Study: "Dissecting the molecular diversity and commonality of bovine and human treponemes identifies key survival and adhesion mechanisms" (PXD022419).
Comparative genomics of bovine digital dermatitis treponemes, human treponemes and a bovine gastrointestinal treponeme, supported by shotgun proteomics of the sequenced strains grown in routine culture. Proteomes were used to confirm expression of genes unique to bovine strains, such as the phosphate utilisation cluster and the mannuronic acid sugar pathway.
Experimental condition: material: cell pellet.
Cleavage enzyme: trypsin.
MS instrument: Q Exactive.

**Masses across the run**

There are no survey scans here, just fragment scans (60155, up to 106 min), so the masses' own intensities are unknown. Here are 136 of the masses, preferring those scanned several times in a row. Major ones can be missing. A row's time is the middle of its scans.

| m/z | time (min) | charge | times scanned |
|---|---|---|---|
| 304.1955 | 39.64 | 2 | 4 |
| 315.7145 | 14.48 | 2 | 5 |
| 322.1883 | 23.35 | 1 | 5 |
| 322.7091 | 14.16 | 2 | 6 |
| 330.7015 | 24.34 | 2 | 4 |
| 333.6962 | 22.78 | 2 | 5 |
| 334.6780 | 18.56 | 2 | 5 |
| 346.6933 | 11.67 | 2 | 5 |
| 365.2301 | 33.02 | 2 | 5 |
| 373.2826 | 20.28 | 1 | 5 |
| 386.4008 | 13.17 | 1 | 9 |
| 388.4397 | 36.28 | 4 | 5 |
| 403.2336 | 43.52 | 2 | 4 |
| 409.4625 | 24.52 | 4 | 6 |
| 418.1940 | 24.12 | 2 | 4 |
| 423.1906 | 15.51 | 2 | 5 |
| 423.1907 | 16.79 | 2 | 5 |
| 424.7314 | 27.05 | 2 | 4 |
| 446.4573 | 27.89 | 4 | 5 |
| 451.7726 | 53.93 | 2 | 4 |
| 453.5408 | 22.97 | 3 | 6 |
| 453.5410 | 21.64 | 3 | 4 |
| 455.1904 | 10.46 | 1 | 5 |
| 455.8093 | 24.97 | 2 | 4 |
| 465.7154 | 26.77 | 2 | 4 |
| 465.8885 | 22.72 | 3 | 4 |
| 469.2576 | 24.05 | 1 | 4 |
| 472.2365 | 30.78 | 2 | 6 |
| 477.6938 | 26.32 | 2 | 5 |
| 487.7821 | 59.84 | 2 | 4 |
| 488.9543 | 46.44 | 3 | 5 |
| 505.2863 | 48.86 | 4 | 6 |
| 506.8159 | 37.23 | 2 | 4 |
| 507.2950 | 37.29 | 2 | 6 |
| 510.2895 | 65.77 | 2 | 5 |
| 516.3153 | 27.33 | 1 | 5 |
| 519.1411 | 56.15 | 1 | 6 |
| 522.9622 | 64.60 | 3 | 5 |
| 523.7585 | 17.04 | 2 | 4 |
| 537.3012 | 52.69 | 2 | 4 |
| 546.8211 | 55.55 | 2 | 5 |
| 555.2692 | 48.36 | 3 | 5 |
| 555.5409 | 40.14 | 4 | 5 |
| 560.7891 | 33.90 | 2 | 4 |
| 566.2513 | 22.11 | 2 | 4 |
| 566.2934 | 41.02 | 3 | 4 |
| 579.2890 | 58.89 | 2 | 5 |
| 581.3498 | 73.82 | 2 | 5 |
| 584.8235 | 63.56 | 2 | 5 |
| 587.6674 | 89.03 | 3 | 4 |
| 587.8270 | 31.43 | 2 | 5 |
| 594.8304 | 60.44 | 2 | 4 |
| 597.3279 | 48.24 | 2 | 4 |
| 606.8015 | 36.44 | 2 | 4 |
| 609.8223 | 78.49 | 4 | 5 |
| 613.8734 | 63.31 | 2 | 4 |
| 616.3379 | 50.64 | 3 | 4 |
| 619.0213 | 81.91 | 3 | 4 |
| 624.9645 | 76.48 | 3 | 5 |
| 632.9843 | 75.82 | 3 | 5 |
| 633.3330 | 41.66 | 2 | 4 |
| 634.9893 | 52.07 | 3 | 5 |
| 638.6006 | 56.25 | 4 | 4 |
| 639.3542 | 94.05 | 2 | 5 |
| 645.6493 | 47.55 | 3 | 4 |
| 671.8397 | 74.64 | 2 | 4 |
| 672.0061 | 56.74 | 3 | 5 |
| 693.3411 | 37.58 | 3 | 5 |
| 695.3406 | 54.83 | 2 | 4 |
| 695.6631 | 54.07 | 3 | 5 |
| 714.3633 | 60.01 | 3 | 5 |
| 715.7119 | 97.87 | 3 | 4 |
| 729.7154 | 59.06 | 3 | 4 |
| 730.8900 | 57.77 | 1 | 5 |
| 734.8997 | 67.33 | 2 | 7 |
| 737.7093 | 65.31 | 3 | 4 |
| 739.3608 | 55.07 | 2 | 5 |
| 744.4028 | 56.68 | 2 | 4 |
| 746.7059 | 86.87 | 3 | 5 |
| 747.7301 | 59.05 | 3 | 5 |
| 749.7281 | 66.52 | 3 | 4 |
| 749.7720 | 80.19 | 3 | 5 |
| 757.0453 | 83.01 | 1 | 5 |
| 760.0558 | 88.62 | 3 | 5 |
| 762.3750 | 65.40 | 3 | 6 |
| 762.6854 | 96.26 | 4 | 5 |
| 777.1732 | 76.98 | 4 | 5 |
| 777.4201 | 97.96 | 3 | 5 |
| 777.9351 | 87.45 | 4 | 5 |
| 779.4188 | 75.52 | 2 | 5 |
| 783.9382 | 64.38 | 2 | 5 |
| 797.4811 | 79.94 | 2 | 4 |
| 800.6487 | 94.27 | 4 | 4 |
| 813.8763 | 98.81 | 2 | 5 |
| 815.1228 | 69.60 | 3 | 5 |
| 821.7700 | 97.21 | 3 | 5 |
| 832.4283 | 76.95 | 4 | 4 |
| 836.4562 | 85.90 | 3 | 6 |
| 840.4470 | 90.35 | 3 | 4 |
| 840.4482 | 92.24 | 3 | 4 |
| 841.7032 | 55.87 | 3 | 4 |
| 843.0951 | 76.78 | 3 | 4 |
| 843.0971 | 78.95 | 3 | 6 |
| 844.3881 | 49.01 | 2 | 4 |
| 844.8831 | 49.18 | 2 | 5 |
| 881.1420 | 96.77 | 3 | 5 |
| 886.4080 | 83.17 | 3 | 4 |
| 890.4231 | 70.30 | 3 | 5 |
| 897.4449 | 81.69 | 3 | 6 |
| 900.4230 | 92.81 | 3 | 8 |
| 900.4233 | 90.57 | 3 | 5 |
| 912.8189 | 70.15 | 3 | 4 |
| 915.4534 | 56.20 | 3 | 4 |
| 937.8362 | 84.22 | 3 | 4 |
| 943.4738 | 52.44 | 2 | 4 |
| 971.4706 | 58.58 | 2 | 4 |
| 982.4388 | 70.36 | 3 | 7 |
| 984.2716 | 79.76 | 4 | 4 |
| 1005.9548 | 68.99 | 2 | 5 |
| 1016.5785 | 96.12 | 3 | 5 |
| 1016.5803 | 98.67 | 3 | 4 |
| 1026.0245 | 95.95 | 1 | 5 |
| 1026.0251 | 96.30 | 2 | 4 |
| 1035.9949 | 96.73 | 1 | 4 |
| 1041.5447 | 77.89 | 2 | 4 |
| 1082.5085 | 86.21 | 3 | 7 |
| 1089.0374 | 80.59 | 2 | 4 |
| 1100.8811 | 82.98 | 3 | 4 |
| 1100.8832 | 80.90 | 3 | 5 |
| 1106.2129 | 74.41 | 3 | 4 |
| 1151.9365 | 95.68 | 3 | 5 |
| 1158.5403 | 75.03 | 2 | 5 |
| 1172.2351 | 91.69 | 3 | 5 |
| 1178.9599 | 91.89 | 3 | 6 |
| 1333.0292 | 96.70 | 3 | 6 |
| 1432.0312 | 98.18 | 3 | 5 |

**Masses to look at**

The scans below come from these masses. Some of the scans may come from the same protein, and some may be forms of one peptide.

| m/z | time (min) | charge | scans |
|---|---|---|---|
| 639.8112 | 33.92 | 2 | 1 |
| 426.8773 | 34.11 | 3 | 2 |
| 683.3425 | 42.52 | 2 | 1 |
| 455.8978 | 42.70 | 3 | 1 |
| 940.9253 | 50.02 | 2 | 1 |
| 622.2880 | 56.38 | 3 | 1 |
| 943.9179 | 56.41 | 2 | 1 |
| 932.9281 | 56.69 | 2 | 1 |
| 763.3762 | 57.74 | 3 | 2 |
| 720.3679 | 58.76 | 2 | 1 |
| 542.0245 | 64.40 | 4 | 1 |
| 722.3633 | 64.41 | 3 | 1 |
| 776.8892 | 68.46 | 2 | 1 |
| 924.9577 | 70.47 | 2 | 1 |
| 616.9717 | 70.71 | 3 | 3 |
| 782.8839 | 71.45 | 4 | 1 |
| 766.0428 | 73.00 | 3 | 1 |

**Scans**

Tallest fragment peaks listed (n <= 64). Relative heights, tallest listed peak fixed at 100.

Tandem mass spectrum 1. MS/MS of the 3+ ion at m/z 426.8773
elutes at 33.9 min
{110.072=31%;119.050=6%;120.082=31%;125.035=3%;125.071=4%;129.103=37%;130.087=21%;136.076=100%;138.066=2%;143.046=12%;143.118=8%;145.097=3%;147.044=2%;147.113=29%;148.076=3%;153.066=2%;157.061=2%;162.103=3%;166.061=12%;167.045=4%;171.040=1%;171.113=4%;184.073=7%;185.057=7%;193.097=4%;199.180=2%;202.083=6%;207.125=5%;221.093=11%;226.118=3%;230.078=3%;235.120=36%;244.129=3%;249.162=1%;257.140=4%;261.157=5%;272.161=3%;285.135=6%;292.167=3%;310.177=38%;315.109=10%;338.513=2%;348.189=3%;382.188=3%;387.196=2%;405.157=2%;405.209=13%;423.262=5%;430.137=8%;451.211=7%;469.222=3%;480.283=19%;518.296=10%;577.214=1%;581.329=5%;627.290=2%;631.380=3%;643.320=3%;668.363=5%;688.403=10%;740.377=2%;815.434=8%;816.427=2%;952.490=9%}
Peak assignments: [(147.11, "y1 +K"), (310.18, "y2 +Y"), (423.26, "y3 +L"), (480.28, "y4 +G"), (581.33, "y5 +T"), (668.36, "y6 +S"), (815.43, "y7 +F"), (952.49, "y8 +H"), (230.08, "b2 +ND"), (129.10, "y1-H2O"), (130.09, "y1-NH3"), (292.17, "y2-H2O"), (202.08, "a2"), (143.12, "internal-GL-CO"), (171.11, "internal-GL"), (207.13, "internal-PH-CO"), (235.12, "internal-PH"), (257.14, "internal-HF-CO"), (272.16, "internal-TGL"), (285.14, "internal-HF"), (382.19, "internal-PHF"), (469.22, "internal-PHFS"), (627.29, "internal-PHFSTG"), (110.07, "imm H"), (120.08, "imm F"), (136.08, "imm Y")]
Proposed peptides: {"NDPHFSTGLYK": 0.99}
Probably co-isolated: YGLLGSNK, charge 2, m/z 426.24; its peaks: b2 221.09, y2 261.16, y3 348.19, y4 405.21, y5 518.30, y6 631.38, y7 688.40

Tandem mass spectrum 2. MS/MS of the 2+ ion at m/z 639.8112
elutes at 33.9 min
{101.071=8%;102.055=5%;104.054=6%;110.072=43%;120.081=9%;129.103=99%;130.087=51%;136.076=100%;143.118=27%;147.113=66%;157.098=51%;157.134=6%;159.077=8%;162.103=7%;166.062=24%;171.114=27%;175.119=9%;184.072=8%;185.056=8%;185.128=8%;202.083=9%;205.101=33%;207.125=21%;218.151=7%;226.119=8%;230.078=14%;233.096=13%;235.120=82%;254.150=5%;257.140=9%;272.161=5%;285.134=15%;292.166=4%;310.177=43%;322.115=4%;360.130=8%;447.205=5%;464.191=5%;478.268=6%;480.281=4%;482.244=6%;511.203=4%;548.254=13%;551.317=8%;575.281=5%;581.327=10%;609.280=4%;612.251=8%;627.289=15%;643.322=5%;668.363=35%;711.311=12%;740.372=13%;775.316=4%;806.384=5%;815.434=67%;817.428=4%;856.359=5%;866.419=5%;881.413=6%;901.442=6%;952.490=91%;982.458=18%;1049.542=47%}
The same neutral mass as scan 1, in a different charge state and at about the same time. The peaks in common include scan 1's b2, y1, y2, y4, y5, y6, y7 and y8.
Peak assignments: [(147.11, "y1 +K"), (310.18, "y2 +Y"), (480.28, "y4 +GL"), (581.33, "y5 +T"), (668.36, "y6 +S"), (815.43, "y7 +F"), (952.49, "y8 +H"), (1049.54, "y9 +P"), (230.08, "b2 +ND"), (464.19, "b4 +PH"), (856.36, "b8"), (129.10, "y1-H2O"), (130.09, "y1-NH3"), (292.17, "y2-H2O"), (202.08, "a2"), (143.12, "internal-GL-CO"), (159.08, "internal-TG"), (171.11, "internal-GL"), (207.13, "internal-PH-CO"), (235.12, "internal-PH"), (254.15, "internal-TGL-H2O"), (257.14, "internal-HF-CO"), (272.16, "internal-TGL"), (285.13, "internal-HF"), (627.29, "internal-PHFSTG"), (110.07, "imm H"), (120.08, "imm F"), (136.08, "imm Y")]
Proposed peptides: {"NDPHFSTGLYK": 0.99}

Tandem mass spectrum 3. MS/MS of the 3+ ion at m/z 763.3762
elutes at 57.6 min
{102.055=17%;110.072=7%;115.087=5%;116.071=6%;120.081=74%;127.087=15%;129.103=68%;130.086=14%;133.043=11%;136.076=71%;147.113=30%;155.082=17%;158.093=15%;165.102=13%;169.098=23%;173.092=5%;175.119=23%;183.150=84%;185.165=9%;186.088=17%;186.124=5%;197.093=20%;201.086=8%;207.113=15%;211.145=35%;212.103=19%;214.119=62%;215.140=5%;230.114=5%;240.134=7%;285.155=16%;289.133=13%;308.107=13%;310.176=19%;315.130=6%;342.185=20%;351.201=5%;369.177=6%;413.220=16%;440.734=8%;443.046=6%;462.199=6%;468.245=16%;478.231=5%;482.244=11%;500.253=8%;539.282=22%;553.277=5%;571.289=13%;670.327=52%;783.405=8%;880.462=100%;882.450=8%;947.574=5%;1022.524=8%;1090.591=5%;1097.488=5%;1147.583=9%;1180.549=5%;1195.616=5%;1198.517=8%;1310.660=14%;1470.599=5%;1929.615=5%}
Peak assignments: [(147.11, "y1 +K"), (310.18, "y2 +Y"), (468.25, "y4 +SA"), (539.28, "y5 +A"), (670.33, "y6 +M"), (783.41, "y7 +I"), (880.46, "y8 +P"), (440.73, "y8(2+)"), (1090.59, "y10 +PL"), (214.12, "b2 +VN"), (285.16, "b3 +A"), (1198.52, "b10"), (129.10, "y1-H2O"), (130.09, "y1-NH3"), (197.09, "b2-NH3"), (186.12, "a2"), (127.09, "internal-GP-CO"), (155.08, "internal-GP"), (158.09, "internal-NA-CO"), (173.09, "internal-AE-CO"), (183.15, "internal-PL-CO"), (186.09, "internal-NA"), (201.09, "internal-AE"), (211.15, "internal-PL"), (212.10, "internal-ASA-H2O"), (230.11, "internal-ASA"), (289.13, "internal-C[Carbamidomethyl]K"), (308.11, "internal-FC[Carbamidomethyl]"), (315.13, "internal-NAE"), (342.19, "internal-PIM"), (413.22, "internal-PIMA"), (462.20, "internal-NAEF"), (478.23, "internal-KEYG"), (500.25, "internal-PIMAS"), (571.29, "internal-PIMASA"), (102.06, "imm E"), (120.08, "imm F"), (133.04, "imm C(cam)"), (136.08, "imm Y")]
Proposed peptides: {"VNAEFC[Carbamidomethyl]KEYGPLPIMASAYK": 0.99}

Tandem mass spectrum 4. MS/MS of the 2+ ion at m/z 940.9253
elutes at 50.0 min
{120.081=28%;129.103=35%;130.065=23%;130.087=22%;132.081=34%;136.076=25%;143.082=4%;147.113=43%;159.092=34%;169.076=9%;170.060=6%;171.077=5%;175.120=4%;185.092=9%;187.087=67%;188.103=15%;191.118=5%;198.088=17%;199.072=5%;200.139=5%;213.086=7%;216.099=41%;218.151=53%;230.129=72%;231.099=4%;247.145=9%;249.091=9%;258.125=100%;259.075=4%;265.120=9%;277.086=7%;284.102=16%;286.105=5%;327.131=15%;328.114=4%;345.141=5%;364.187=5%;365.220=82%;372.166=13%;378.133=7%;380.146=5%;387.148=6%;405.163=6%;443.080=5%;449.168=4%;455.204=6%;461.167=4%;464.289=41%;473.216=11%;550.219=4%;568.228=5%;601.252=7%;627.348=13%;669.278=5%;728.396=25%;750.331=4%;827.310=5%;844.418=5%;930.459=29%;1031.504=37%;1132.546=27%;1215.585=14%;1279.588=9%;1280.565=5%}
Peak assignments: [(147.11, "y1 +K"), (218.15, "y2 +A"), (365.22, "y3 +F"), (464.29, "y4 +V"), (627.35, "y5 +Y"), (728.40, "y6 +T"), (930.46, "y8 +SD"), (1031.50, "y9 +T"), (1132.55, "y10 +T"), (1279.59, "y11 +M[Oxidation]"), (258.13, "b2 +AW"), (372.17, "b3 +N"), (473.22, "b4 +T"), (129.10, "y1-H2O"), (130.09, "y1-NH3"), (200.14, "y2-H2O"), (1215.59, "y11-CH4SO"), (455.20, "b4-H2O"), (230.13, "a2"), (188.10, "internal-NT-CO"), (198.09, "internal-NT-H2O"), (213.09, "internal-TE-H2O"), (216.10, "internal-NT"), (231.10, "internal-TE"), (247.15, "internal-VF"), (249.09, "internal-M[Oxidation]T"), (259.08, "internal-EM[Oxidation]-H2O"), (265.12, "internal-TY"), (277.09, "internal-EM[Oxidation]"), (327.13, "internal-NTE-H2O"), (345.14, "internal-NTE"), (364.19, "internal-TYV"), (378.13, "internal-TEM[Oxidation]"), (380.15, "internal-DTY"), (405.16, "internal-TTSD"), (120.08, "imm F"), (136.08, "imm Y"), (159.09, "imm W")]
Proposed peptides: {"AWNTEM[Oxidation]TTSDTYVFAK": 0.99}

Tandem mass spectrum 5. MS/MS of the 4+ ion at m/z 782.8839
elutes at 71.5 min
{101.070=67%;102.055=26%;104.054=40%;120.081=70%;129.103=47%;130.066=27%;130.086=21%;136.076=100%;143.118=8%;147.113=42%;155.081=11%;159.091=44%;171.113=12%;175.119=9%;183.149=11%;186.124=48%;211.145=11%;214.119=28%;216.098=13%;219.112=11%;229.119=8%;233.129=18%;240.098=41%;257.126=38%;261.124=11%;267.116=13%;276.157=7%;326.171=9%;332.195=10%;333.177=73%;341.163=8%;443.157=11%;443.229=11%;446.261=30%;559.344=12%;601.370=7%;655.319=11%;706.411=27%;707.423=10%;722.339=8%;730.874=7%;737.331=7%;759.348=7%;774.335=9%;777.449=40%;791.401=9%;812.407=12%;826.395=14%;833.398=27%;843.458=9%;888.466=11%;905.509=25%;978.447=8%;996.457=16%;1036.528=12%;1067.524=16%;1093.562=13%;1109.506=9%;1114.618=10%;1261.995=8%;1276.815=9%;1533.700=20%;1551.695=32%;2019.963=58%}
Peak assignments: [(147.11, "y1 +K"), (276.16, "y2 +E"), (333.18, "y3 +G"), (446.26, "y4 +I"), (559.34, "y5 +L"), (706.41, "y6 +F"), (777.45, "y7 +A"), (905.51, "y8 +Q"), (1093.56, "y10 +GM"), (261.12, "b2 +YP"), (833.40, "b7"), (996.46, "b8 +Y"), (1551.70, "b13"), (129.10, "y1-H2O"), (130.09, "y1-NH3"), (130.07, "y2-NH3(2+)"), (888.47, "y8-NH3"), (730.87, "y13-H2O(2+)"), (978.45, "b8-H2O"), (1533.70, "b13-H2O"), (233.13, "a2"), (143.12, "internal-IG-CO"), (155.08, "internal-PG"), (171.11, "internal-IG"), (183.15, "internal-PL-CO"), (211.15, "internal-PL"), (216.10, "internal-SQ"), (219.11, "internal-AF"), (229.12, "internal-LD"), (257.13, "internal-QQ"), (326.17, "internal-PLD"), (332.20, "internal-AFL"), (341.16, "internal-PGW"), (655.32, "internal-PGWSQV"), (101.07, "imm Q"), (102.06, "imm E"), (104.05, "imm M"), (120.08, "imm F"), (136.08, "imm Y"), (159.09, "imm W")]
Proposed peptides: {"YPLDSEKYPGWSQVEQQGMQAFLIGEK": 0.99}

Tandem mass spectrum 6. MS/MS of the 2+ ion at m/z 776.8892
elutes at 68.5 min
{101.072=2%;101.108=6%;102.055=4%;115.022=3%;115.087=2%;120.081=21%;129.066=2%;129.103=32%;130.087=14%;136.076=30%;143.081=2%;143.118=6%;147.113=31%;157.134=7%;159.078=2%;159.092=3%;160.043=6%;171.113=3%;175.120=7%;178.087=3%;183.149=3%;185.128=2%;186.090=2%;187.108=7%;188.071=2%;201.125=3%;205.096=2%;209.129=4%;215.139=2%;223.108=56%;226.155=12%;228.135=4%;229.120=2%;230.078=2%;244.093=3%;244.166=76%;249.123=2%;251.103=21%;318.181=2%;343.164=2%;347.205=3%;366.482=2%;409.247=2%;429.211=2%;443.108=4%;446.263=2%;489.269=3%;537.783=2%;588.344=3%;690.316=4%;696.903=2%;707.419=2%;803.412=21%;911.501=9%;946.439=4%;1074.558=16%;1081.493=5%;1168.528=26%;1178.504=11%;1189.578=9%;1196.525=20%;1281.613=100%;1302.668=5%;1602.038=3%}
Peak assignments: none
Proposed peptides: none found

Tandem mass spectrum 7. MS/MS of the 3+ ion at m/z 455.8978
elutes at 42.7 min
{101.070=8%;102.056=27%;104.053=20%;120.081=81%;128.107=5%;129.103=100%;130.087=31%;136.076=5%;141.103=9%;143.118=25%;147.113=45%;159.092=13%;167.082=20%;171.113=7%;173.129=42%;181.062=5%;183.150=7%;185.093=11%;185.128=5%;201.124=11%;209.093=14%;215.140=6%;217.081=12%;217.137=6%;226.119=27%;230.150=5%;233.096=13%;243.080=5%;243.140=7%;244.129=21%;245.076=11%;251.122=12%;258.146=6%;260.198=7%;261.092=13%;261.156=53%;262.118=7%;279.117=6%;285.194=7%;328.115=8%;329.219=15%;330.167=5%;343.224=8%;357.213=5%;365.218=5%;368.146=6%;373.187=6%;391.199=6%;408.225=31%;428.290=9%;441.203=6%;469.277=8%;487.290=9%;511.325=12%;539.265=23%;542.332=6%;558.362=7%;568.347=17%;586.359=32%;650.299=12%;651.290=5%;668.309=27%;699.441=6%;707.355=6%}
Peak assignments: [(147.11, "y1 +K"), (707.36, "y5"), (201.12, "b2 +TV"), (129.10, "y1-H2O"), (130.09, "y1-NH3"), (173.13, "a2"), (102.06, "imm E"), (104.05, "imm M"), (159.09, "imm W")]
Proposed peptides: {"TVDETIDMWKK": 0.90}
Probably co-isolated: KTVVTGIEMFNK, charge 3, m/z 456.25; its peaks: b2 230.15, y2 261.16, b3 329.22, y3 408.23, b4 428.29, y4 539.27, b6 586.36, y5 668.31, b7 699.44

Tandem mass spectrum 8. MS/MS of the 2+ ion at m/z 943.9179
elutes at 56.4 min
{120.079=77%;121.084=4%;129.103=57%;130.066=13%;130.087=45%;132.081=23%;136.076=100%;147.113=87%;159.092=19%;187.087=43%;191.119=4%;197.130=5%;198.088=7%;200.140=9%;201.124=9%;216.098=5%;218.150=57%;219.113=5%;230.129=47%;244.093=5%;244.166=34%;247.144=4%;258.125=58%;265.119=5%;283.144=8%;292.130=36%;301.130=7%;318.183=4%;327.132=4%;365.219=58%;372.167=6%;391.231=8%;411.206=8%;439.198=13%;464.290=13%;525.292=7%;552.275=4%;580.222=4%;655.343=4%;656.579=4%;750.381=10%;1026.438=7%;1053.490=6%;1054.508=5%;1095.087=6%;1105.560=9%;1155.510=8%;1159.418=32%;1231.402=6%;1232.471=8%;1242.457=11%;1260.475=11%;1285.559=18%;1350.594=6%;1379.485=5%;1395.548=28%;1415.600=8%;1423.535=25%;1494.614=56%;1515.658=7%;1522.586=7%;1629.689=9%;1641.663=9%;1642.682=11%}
Compared with scan 4, the neutral mass is about 5.99 Da heavier. Recurring here: that scan's b2, b3, y1, y2, y3 and y4. Shifted by that mass: that scan's y11 to 1285.56.
Peak assignments: [(147.11, "y1 +K"), (218.15, "y2 +A"), (365.22, "y3 +F"), (464.29, "y4 +V"), (1053.49, "y9"), (1285.56, "y11 +MT"), (1515.66, "y13 +TE"), (1629.69, "y14 +N"), (258.13, "b2 +AW"), (372.17, "b3 +N"), (1159.42, "b10"), (1260.48, "b11 +T"), (1423.54, "b12 +Y"), (1522.59, "b13 +V"), (129.10, "y1-H2O"), (130.09, "y1-NH3"), (200.14, "y2-H2O"), (201.12, "y2-NH3"), (1242.46, "b11-H2O"), (230.13, "a2"), (1395.55, "a12"), (1494.61, "a13"), (191.12, "internal-FA-CO"), (198.09, "internal-NT-H2O"), (216.10, "internal-NT"), (219.11, "internal-FA"), (247.14, "internal-VF"), (265.12, "internal-TY"), (301.13, "internal-WN"), (318.18, "internal-VFA"), (120.08, "imm F"), (136.08, "imm Y"), (159.09, "imm W"), (121.08, "imm F M+1")]
Proposed peptides: {"AWNTEMTTSDTYVFAK plus a sodium ion in place of a proton (+21.982 Da), site not determined": 0.90}

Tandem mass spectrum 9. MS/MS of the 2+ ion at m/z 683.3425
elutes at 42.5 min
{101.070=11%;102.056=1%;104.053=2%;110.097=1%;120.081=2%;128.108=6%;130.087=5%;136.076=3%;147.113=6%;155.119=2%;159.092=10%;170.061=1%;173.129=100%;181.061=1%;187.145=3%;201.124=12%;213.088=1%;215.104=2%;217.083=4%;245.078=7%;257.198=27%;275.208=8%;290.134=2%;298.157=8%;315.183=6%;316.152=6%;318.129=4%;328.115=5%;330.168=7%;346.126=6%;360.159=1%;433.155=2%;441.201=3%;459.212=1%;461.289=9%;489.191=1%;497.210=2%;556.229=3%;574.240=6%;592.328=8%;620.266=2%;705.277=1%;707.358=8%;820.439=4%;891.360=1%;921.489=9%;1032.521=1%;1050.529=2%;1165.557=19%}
Same neutral mass as scan 7, in a different charge state and at about the same time. Shared peaks include that scan's b2, y1 and y5.
Peak assignments: [(147.11, "y1 +K"), (275.21, "y2 +K"), (461.29, "y3 +W"), (592.33, "y4 +M"), (707.36, "y5 +D"), (820.44, "y6 +I"), (921.49, "y7 +T"), (1050.53, "y8 +E"), (1165.56, "y9 +D"), (201.12, "b2 +TV"), (316.15, "b3 +D"), (130.09, "y1-NH3"), (257.20, "y2-H2O"), (1032.52, "y8-H2O"), (173.13, "a2"), (215.10, "internal-VD"), (217.08, "internal-DE-CO"), (245.08, "internal-DE"), (290.13, "internal-MW-CO"), (315.18, "internal-WK"), (318.13, "internal-MW"), (328.12, "internal-DET-H2O"), (330.17, "internal-TID"), (346.13, "internal-DET"), (360.16, "internal-IDM"), (433.16, "internal-DMW"), (459.21, "internal-DETI"), (102.06, "imm E"), (104.05, "imm M"), (159.09, "imm W")]
Proposed peptides: {"TVDETIDMWKK": 0.99}

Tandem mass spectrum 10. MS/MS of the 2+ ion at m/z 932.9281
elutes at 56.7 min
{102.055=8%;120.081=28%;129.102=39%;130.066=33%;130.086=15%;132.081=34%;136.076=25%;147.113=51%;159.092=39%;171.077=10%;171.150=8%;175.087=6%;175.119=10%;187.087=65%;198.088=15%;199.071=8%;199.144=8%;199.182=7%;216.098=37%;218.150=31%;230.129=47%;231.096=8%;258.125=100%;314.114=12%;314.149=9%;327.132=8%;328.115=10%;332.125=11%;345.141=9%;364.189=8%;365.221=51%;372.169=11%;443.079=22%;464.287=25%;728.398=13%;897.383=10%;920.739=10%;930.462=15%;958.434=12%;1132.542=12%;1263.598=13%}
Relative to scan 4, the neutral mass is about 15.99 Da lighter. The peaks in common include scan 4's b3, y1, y2, y3, y4, y6, y8 and y10. Shifted by that mass: that scan's y11 to 1263.60.
Peak assignments: [(147.11, "y1 +K"), (218.15, "y2 +A"), (365.22, "y3 +F"), (464.29, "y4 +V"), (728.40, "y6 +TY"), (930.46, "y8 +SD"), (1132.54, "y10 +TT"), (1263.60, "y11 +M"), (258.13, "b2 +AW"), (372.17, "b3 +N"), (129.10, "y1-H2O"), (130.09, "y1-NH3"), (230.13, "a2"), (198.09, "internal-NT-H2O"), (216.10, "internal-NT"), (327.13, "internal-NTE-H2O"), (345.14, "internal-NTE"), (364.19, "internal-TYV"), (102.06, "imm E"), (120.08, "imm F"), (136.08, "imm Y"), (159.09, "imm W")]
Proposed peptides: {"AWNTEMTTSDTYVFAK": 0.99}

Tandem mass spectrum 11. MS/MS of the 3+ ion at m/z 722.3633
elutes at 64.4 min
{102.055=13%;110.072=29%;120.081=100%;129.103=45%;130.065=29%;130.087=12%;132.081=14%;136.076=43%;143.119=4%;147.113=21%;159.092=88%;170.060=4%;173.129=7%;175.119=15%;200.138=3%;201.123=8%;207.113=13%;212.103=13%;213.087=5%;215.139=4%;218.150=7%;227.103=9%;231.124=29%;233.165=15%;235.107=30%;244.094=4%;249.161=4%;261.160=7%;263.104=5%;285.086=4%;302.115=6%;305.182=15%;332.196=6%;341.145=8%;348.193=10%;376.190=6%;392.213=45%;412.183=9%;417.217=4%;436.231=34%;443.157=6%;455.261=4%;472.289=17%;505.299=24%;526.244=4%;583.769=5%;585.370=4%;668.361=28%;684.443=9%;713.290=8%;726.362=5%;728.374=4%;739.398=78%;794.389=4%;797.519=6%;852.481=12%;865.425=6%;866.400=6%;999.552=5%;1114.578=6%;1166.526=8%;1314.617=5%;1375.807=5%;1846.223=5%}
Peak assignments: [(147.11, "y1 +K"), (218.15, "y2 +A"), (305.18, "y3 +S"), (392.21, "y4 +S"), (505.30, "y5 +I"), (668.36, "y6 +Y"), (739.40, "y7 +A"), (852.48, "y8 +I"), (999.55, "y9 +F"), (1114.58, "y10 +D"), (159.09, "b3(2+) +TSK"), (794.39, "b7"), (865.43, "b8 +A"), (1166.53, "b10 +WD"), (583.77, "b10(2+)"), (129.10, "y1-H2O"), (130.09, "y1-NH3"), (200.14, "y2-H2O"), (201.12, "y2-NH3"), (436.23, "b4-H2O"), (207.11, "internal-AY-CO"), (212.10, "internal-PN"), (233.17, "internal-FI-CO"), (235.11, "internal-AY"), (244.09, "internal-NE"), (261.16, "internal-FI"), (263.10, "internal-DF"), (302.12, "internal-WD"), (332.20, "internal-FIA"), (341.15, "internal-PNE"), (348.19, "internal-IAY"), (376.19, "internal-DFI"), (412.18, "internal-PNEA"), (713.29, "internal-PNEAWD"), (102.06, "imm E"), (110.07, "imm H"), (120.08, "imm F"), (136.08, "imm Y")]
Proposed peptides: {"TSKHPNEAWDFIAYISSAK": 0.99}

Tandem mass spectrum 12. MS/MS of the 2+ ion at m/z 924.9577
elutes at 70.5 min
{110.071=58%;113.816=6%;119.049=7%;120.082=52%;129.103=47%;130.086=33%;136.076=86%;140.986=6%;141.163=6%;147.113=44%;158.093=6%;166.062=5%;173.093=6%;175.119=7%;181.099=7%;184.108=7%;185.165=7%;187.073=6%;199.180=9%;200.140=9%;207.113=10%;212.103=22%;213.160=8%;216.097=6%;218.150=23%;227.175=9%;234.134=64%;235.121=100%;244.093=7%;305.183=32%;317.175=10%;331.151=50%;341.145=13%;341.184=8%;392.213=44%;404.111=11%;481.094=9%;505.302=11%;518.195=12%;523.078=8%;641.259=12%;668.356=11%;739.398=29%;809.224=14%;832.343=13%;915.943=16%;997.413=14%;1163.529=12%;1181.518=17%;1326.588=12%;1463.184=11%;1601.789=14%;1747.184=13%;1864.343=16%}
Relative to scan 11, this peptide measures about 316.17 Da lighter. The peaks in common include that scan's y1, y2, y3, y4, y5, y6 and y7.
Peak assignments: [(147.11, "y1 +K"), (218.15, "y2 +A"), (305.18, "y3 +S"), (392.21, "y4 +S"), (505.30, "y5 +I"), (668.36, "y6 +Y"), (739.40, "y7 +A"), (235.12, "b2 +HP"), (997.41, "b8"), (1181.52, "b10 +IA"), (129.10, "y1-H2O"), (130.09, "y1-NH3"), (200.14, "y2-H2O"), (331.15, "b3-H2O"), (832.34, "b7-H2O"), (1163.53, "b10-H2O"), (1326.59, "b11-H2O"), (915.94, "parent-H2O(2+)"), (184.11, "internal-PN-CO"), (212.10, "internal-PN"), (216.10, "internal-NE-CO"), (244.09, "internal-NE"), (341.15, "internal-PNE"), (110.07, "imm H"), (120.08, "imm F"), (136.08, "imm Y")]
Proposed peptides: {"HPNEAWDFIAYISSAK": 0.90}

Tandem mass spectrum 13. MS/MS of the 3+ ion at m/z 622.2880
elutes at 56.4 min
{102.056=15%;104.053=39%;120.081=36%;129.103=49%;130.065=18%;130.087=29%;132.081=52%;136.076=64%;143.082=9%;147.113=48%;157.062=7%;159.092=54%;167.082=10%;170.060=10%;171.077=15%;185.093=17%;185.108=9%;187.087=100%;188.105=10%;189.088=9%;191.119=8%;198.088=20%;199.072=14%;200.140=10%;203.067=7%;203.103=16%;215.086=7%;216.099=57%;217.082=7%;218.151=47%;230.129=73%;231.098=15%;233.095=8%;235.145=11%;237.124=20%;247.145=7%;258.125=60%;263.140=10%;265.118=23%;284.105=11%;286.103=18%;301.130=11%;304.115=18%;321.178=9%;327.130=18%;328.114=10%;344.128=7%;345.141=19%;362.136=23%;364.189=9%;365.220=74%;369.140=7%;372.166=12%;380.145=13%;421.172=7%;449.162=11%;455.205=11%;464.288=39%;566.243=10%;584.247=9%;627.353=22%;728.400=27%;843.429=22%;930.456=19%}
The same neutral mass as scan 10, in a different charge state and at about the same time. Recurring here: scan 10's b2, b3, y1, y2, y3, y4, y6 and y8.
Peak assignments: [(147.11, "y1 +K"), (218.15, "y2 +A"), (365.22, "y3 +F"), (464.29, "y4 +V"), (627.35, "y5 +Y"), (728.40, "y6 +T"), (843.43, "y7 +D"), (930.46, "y8 +S"), (258.13, "b2 +AW"), (372.17, "b3 +N"), (129.10, "y1-H2O"), (130.09, "y1-NH3"), (200.14, "y2-H2O"), (455.21, "b4-H2O"), (584.25, "b5-H2O"), (230.13, "a2"), (171.08, "internal-TS-H2O"), (185.09, "internal-TT-H2O"), (188.11, "internal-NT-CO"), (189.09, "internal-TS"), (198.09, "internal-NT-H2O"), (199.07, "internal-DT-H2O"), (203.07, "internal-SD"), (203.10, "internal-TT"), (215.09, "internal-MT-H2O"), (216.10, "internal-NT"), (217.08, "internal-DT"), (231.10, "internal-TE"), (233.10, "internal-MT"), (235.15, "internal-YV-CO"), (237.12, "internal-TY-CO"), (247.15, "internal-VF"), (263.14, "internal-YV"), (265.12, "internal-TY"), (286.10, "internal-TSD-H2O"), (301.13, "internal-WN"), (304.12, "internal-TSD"), (327.13, "internal-NTE-H2O"), (345.14, "internal-NTE"), (362.14, "internal-DTY-H2O"), (364.19, "internal-TYV"), (380.15, "internal-DTY"), (102.06, "imm E"), (104.05, "imm M"), (120.08, "imm F"), (136.08, "imm Y"), (159.09, "imm W")]
Proposed peptides: {"AWNTEMTTSDTYVFAK": 0.99}

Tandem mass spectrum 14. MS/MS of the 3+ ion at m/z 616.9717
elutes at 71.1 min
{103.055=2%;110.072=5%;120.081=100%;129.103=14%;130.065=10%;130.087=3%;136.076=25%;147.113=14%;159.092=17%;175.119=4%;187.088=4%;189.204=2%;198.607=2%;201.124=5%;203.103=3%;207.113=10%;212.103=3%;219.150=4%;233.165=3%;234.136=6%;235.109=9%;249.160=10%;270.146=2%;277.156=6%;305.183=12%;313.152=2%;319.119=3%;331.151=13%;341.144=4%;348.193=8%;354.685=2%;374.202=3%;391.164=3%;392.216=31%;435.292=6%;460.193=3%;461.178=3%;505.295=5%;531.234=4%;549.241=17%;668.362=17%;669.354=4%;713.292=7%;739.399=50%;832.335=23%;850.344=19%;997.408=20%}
The same neutral mass as scan 12, at another charge. Shared peaks include scan 12's b8, y1, y3, y4, y5, y6 and y7.
Peak assignments: [(147.11, "y1 +K"), (305.18, "y3 +SA"), (392.22, "y4 +S"), (505.30, "y5 +I"), (668.36, "y6 +Y"), (739.40, "y7 +A"), (549.24, "b5"), (850.34, "b7 +WD"), (997.41, "b8 +F"), (129.10, "y1-H2O"), (130.09, "y1-NH3"), (201.12, "y2-NH3"), (374.20, "y4-H2O"), (331.15, "b3-H2O"), (460.19, "b4-H2O"), (461.18, "b4-NH3"), (531.23, "b5-H2O"), (832.34, "b7-H2O"), (207.11, "internal-AY-CO"), (212.10, "internal-PN"), (235.11, "internal-AY"), (249.16, "internal-YI-CO"), (277.16, "internal-YI"), (341.14, "internal-PNE"), (348.19, "internal-IAY"), (713.29, "internal-PNEAWD"), (110.07, "imm H"), (120.08, "imm F"), (136.08, "imm Y"), (159.09, "imm W")]
Proposed peptides: {"HPNEAWDFIAYISSAK": 0.99}

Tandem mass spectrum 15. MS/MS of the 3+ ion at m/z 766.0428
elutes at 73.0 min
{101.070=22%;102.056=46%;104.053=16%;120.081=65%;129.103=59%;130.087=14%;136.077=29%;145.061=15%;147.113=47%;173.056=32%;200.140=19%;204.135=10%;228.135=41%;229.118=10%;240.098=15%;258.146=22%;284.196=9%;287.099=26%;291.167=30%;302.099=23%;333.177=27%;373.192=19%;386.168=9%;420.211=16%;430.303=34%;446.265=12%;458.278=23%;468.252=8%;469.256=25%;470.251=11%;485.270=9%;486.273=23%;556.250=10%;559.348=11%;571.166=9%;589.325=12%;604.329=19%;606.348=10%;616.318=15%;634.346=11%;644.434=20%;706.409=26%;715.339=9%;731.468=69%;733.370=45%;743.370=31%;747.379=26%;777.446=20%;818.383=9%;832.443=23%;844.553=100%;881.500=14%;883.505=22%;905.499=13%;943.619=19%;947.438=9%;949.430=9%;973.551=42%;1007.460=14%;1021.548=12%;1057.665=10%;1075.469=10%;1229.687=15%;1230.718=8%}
Against scan 5, this peptide measures about 832.40 Da lighter. Recurring here: scan 5's y1, y3, y4, y5, y6, y7 and y8.
Peak assignments: [(147.11, "y1 +K"), (333.18, "y3 +GE"), (446.27, "y4 +I"), (559.35, "y5 +L"), (706.41, "y6 +F"), (777.45, "y7 +A"), (905.50, "y8 +Q"), (818.38, "b7"), (947.44, "b8 +E"), (1075.47, "b9 +Q"), (129.10, "y1-H2O"), (130.09, "y1-NH3"), (258.15, "y2-H2O"), (284.20, "internal-LIG"), (386.17, "internal-EQQ"), (556.25, "internal-PGWSQ"), (101.07, "imm Q"), (102.06, "imm E"), (104.05, "imm M"), (120.08, "imm F"), (136.08, "imm Y")]
Proposed peptides: {"YPGWSQVEQQGMQAFLIGEK": 0.99}

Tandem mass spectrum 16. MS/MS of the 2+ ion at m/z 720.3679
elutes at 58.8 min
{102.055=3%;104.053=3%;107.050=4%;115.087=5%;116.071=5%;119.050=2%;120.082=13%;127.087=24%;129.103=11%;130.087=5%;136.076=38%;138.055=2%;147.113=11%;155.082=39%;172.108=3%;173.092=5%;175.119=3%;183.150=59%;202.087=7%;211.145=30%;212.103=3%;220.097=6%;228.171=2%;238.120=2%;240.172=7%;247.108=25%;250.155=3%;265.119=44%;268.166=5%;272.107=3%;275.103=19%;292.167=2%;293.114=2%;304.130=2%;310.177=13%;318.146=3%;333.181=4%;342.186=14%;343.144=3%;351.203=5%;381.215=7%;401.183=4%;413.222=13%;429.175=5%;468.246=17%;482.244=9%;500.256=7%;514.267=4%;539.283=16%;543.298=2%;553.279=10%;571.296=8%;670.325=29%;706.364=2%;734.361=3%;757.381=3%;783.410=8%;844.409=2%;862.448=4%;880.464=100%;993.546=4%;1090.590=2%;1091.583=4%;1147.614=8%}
Relative to scan 3, the neutral mass is about 848.39 Da lighter. The peaks in common include scan 3's y1, y2, y4, y5, y6, y7, y8 and y10.
Peak assignments: [(147.11, "y1 +K"), (310.18, "y2 +Y"), (381.22, "y3 +A"), (468.25, "y4 +S"), (539.28, "y5 +A"), (670.33, "y6 +M"), (783.41, "y7 +I"), (880.46, "y8 +P"), (993.55, "y9 +L"), (1090.59, "y10 +P"), (1147.61, "y11 +G"), (293.11, "b2 +EY"), (129.10, "y1-H2O"), (130.09, "y1-NH3"), (292.17, "y2-H2O"), (862.45, "y8-H2O"), (275.10, "b2-H2O"), (429.18, "b4-H2O"), (102.06, "a1"), (265.12, "a2"), (127.09, "internal-GP-CO"), (155.08, "internal-GP"), (183.15, "internal-PL-CO"), (211.15, "internal-PL"), (268.17, "internal-GPL"), (318.15, "internal-YGP"), (342.19, "internal-PIM"), (413.22, "internal-PIMA"), (500.26, "internal-PIMAS"), (571.30, "internal-PIMASA"), (104.05, "imm M"), (136.08, "imm Y")]
Proposed peptides: {"EYGPLPIMASAYK": 0.99}

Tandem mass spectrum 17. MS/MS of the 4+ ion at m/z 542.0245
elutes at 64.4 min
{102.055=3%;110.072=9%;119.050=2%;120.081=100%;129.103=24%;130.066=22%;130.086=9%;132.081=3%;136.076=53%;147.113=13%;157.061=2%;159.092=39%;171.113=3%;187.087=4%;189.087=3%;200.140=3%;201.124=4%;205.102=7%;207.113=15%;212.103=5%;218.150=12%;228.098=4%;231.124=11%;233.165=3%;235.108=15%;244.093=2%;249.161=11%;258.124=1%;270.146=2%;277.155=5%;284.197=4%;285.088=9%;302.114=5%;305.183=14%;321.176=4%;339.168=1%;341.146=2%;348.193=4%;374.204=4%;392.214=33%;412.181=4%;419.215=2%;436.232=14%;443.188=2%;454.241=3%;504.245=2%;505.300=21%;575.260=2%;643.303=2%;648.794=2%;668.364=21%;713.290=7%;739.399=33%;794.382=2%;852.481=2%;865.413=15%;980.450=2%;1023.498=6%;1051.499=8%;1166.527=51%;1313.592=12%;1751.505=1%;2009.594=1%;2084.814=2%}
The same neutral mass as scan 11, at another charge and at about the same time. The peaks in common include that scan's y1, y2, y3, y4, y5, y6, y7 and y8.
Peak assignments: [(147.11, "y1 +K"), (218.15, "y2 +A"), (305.18, "y3 +S"), (392.21, "y4 +S"), (505.30, "y5 +I"), (668.36, "y6 +Y"), (739.40, "y7 +A"), (852.48, "y8 +I"), (189.09, "b2 +TS"), (159.09, "b3(2+) +K"), (454.24, "b4 +H"), (794.38, "b7 +PNE"), (865.41, "b8 +A"), (1051.50, "b9 +W"), (1166.53, "b10 +D"), (1313.59, "b11 +F"), (129.10, "y1-H2O"), (130.09, "y1-NH3"), (200.14, "y2-H2O"), (201.12, "y2-NH3"), (374.20, "y4-H2O"), (1023.50, "y18-H2O(2+)"), (436.23, "b4-H2O"), (575.26, "b10-NH3(2+)"), (648.79, "b11-NH3(2+)"), (207.11, "internal-AY-CO"), (212.10, "internal-PN"), (235.11, "internal-AY"), (244.09, "internal-NE"), (249.16, "internal-YI-CO"), (258.12, "internal-AW"), (277.16, "internal-YI"), (302.11, "internal-WD"), (341.15, "internal-PNE"), (348.19, "internal-IAY"), (412.18, "internal-PNEA"), (713.29, "internal-PNEAWD"), (102.06, "imm E"), (110.07, "imm H"), (120.08, "imm F"), (136.08, "imm Y")]
Proposed peptides: {"TSKHPNEAWDFIAYISSAK": 0.99}

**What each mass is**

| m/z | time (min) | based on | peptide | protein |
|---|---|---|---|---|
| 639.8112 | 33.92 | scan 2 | NDPHFSTGLYK | Sugar ABC transporter substrate-binding protein (A0AAE6M7A2) |
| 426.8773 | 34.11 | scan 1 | NDPHFSTGLYK | Sugar ABC transporter substrate-binding protein (A0AAE6M7A2) |
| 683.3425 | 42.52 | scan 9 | TVDETIDMWKK | Sugar ABC transporter substrate-binding protein (A0AAE6M7A2) |
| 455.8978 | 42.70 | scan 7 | TVDETIDMWKK | Sugar ABC transporter substrate-binding protein (A0AAE6M7A2) |
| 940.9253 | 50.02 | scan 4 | AWNTEM[Oxidation]TTSDTYVFAK | Sugar ABC transporter substrate-binding protein (A0AAE6M7A2) |
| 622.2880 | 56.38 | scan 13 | AWNTEMTTSDTYVFAK | Sugar ABC transporter substrate-binding protein (A0AAE6M7A2) |
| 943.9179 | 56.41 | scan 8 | AWNTEMTTSDTYVFAK with a sodium ion in place of a proton (+21.982 Da) (unlocalised) | Sugar ABC transporter substrate-binding protein (A0AAE6M7A2) |
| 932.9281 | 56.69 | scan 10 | AWNTEMTTSDTYVFAK | Sugar ABC transporter substrate-binding protein (A0AAE6M7A2) |
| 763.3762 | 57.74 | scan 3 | VNAEFC[Carbamidomethyl]KEYGPLPIMASAYK | Sugar ABC transporter substrate-binding protein (A0AAE6M7A2) |
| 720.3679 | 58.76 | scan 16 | EYGPLPIMASAYK | Sugar ABC transporter substrate-binding protein (A0AAE6M7A2) |
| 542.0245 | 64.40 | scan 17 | TSKHPNEAWDFIAYISSAK | Sugar ABC transporter substrate-binding protein (A0AAE6M7A2) |
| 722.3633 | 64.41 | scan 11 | TSKHPNEAWDFIAYISSAK | Sugar ABC transporter substrate-binding protein (A0AAE6M7A2) |
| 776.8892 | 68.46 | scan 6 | unknown | - |
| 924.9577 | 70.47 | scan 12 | HPNEAWDFIAYISSAK | Sugar ABC transporter substrate-binding protein (A0AAE6M7A2) |
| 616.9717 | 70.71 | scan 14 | HPNEAWDFIAYISSAK | Sugar ABC transporter substrate-binding protein (A0AAE6M7A2) |
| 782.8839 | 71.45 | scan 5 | YPLDSEKYPGWSQVEQQGMQAFLIGEK | Sugar ABC transporter substrate-binding protein (A0AAE6M7A2) |
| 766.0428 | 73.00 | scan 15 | YPGWSQVEQQGMQAFLIGEK | Sugar ABC transporter substrate-binding protein (A0AAE6M7A2) |

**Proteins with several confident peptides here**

- Scans 1, 2, 3, 4, 5, 7, 8, 9, 10, 11, 12, 13, 14, 15, 16 and 17: 9 peptides of Sugar ABC transporter substrate-binding protein (FUT82_05780, A0AAE6M7A2, Treponema phagedenis). These scans cover residues 318-421 of its 425 residues.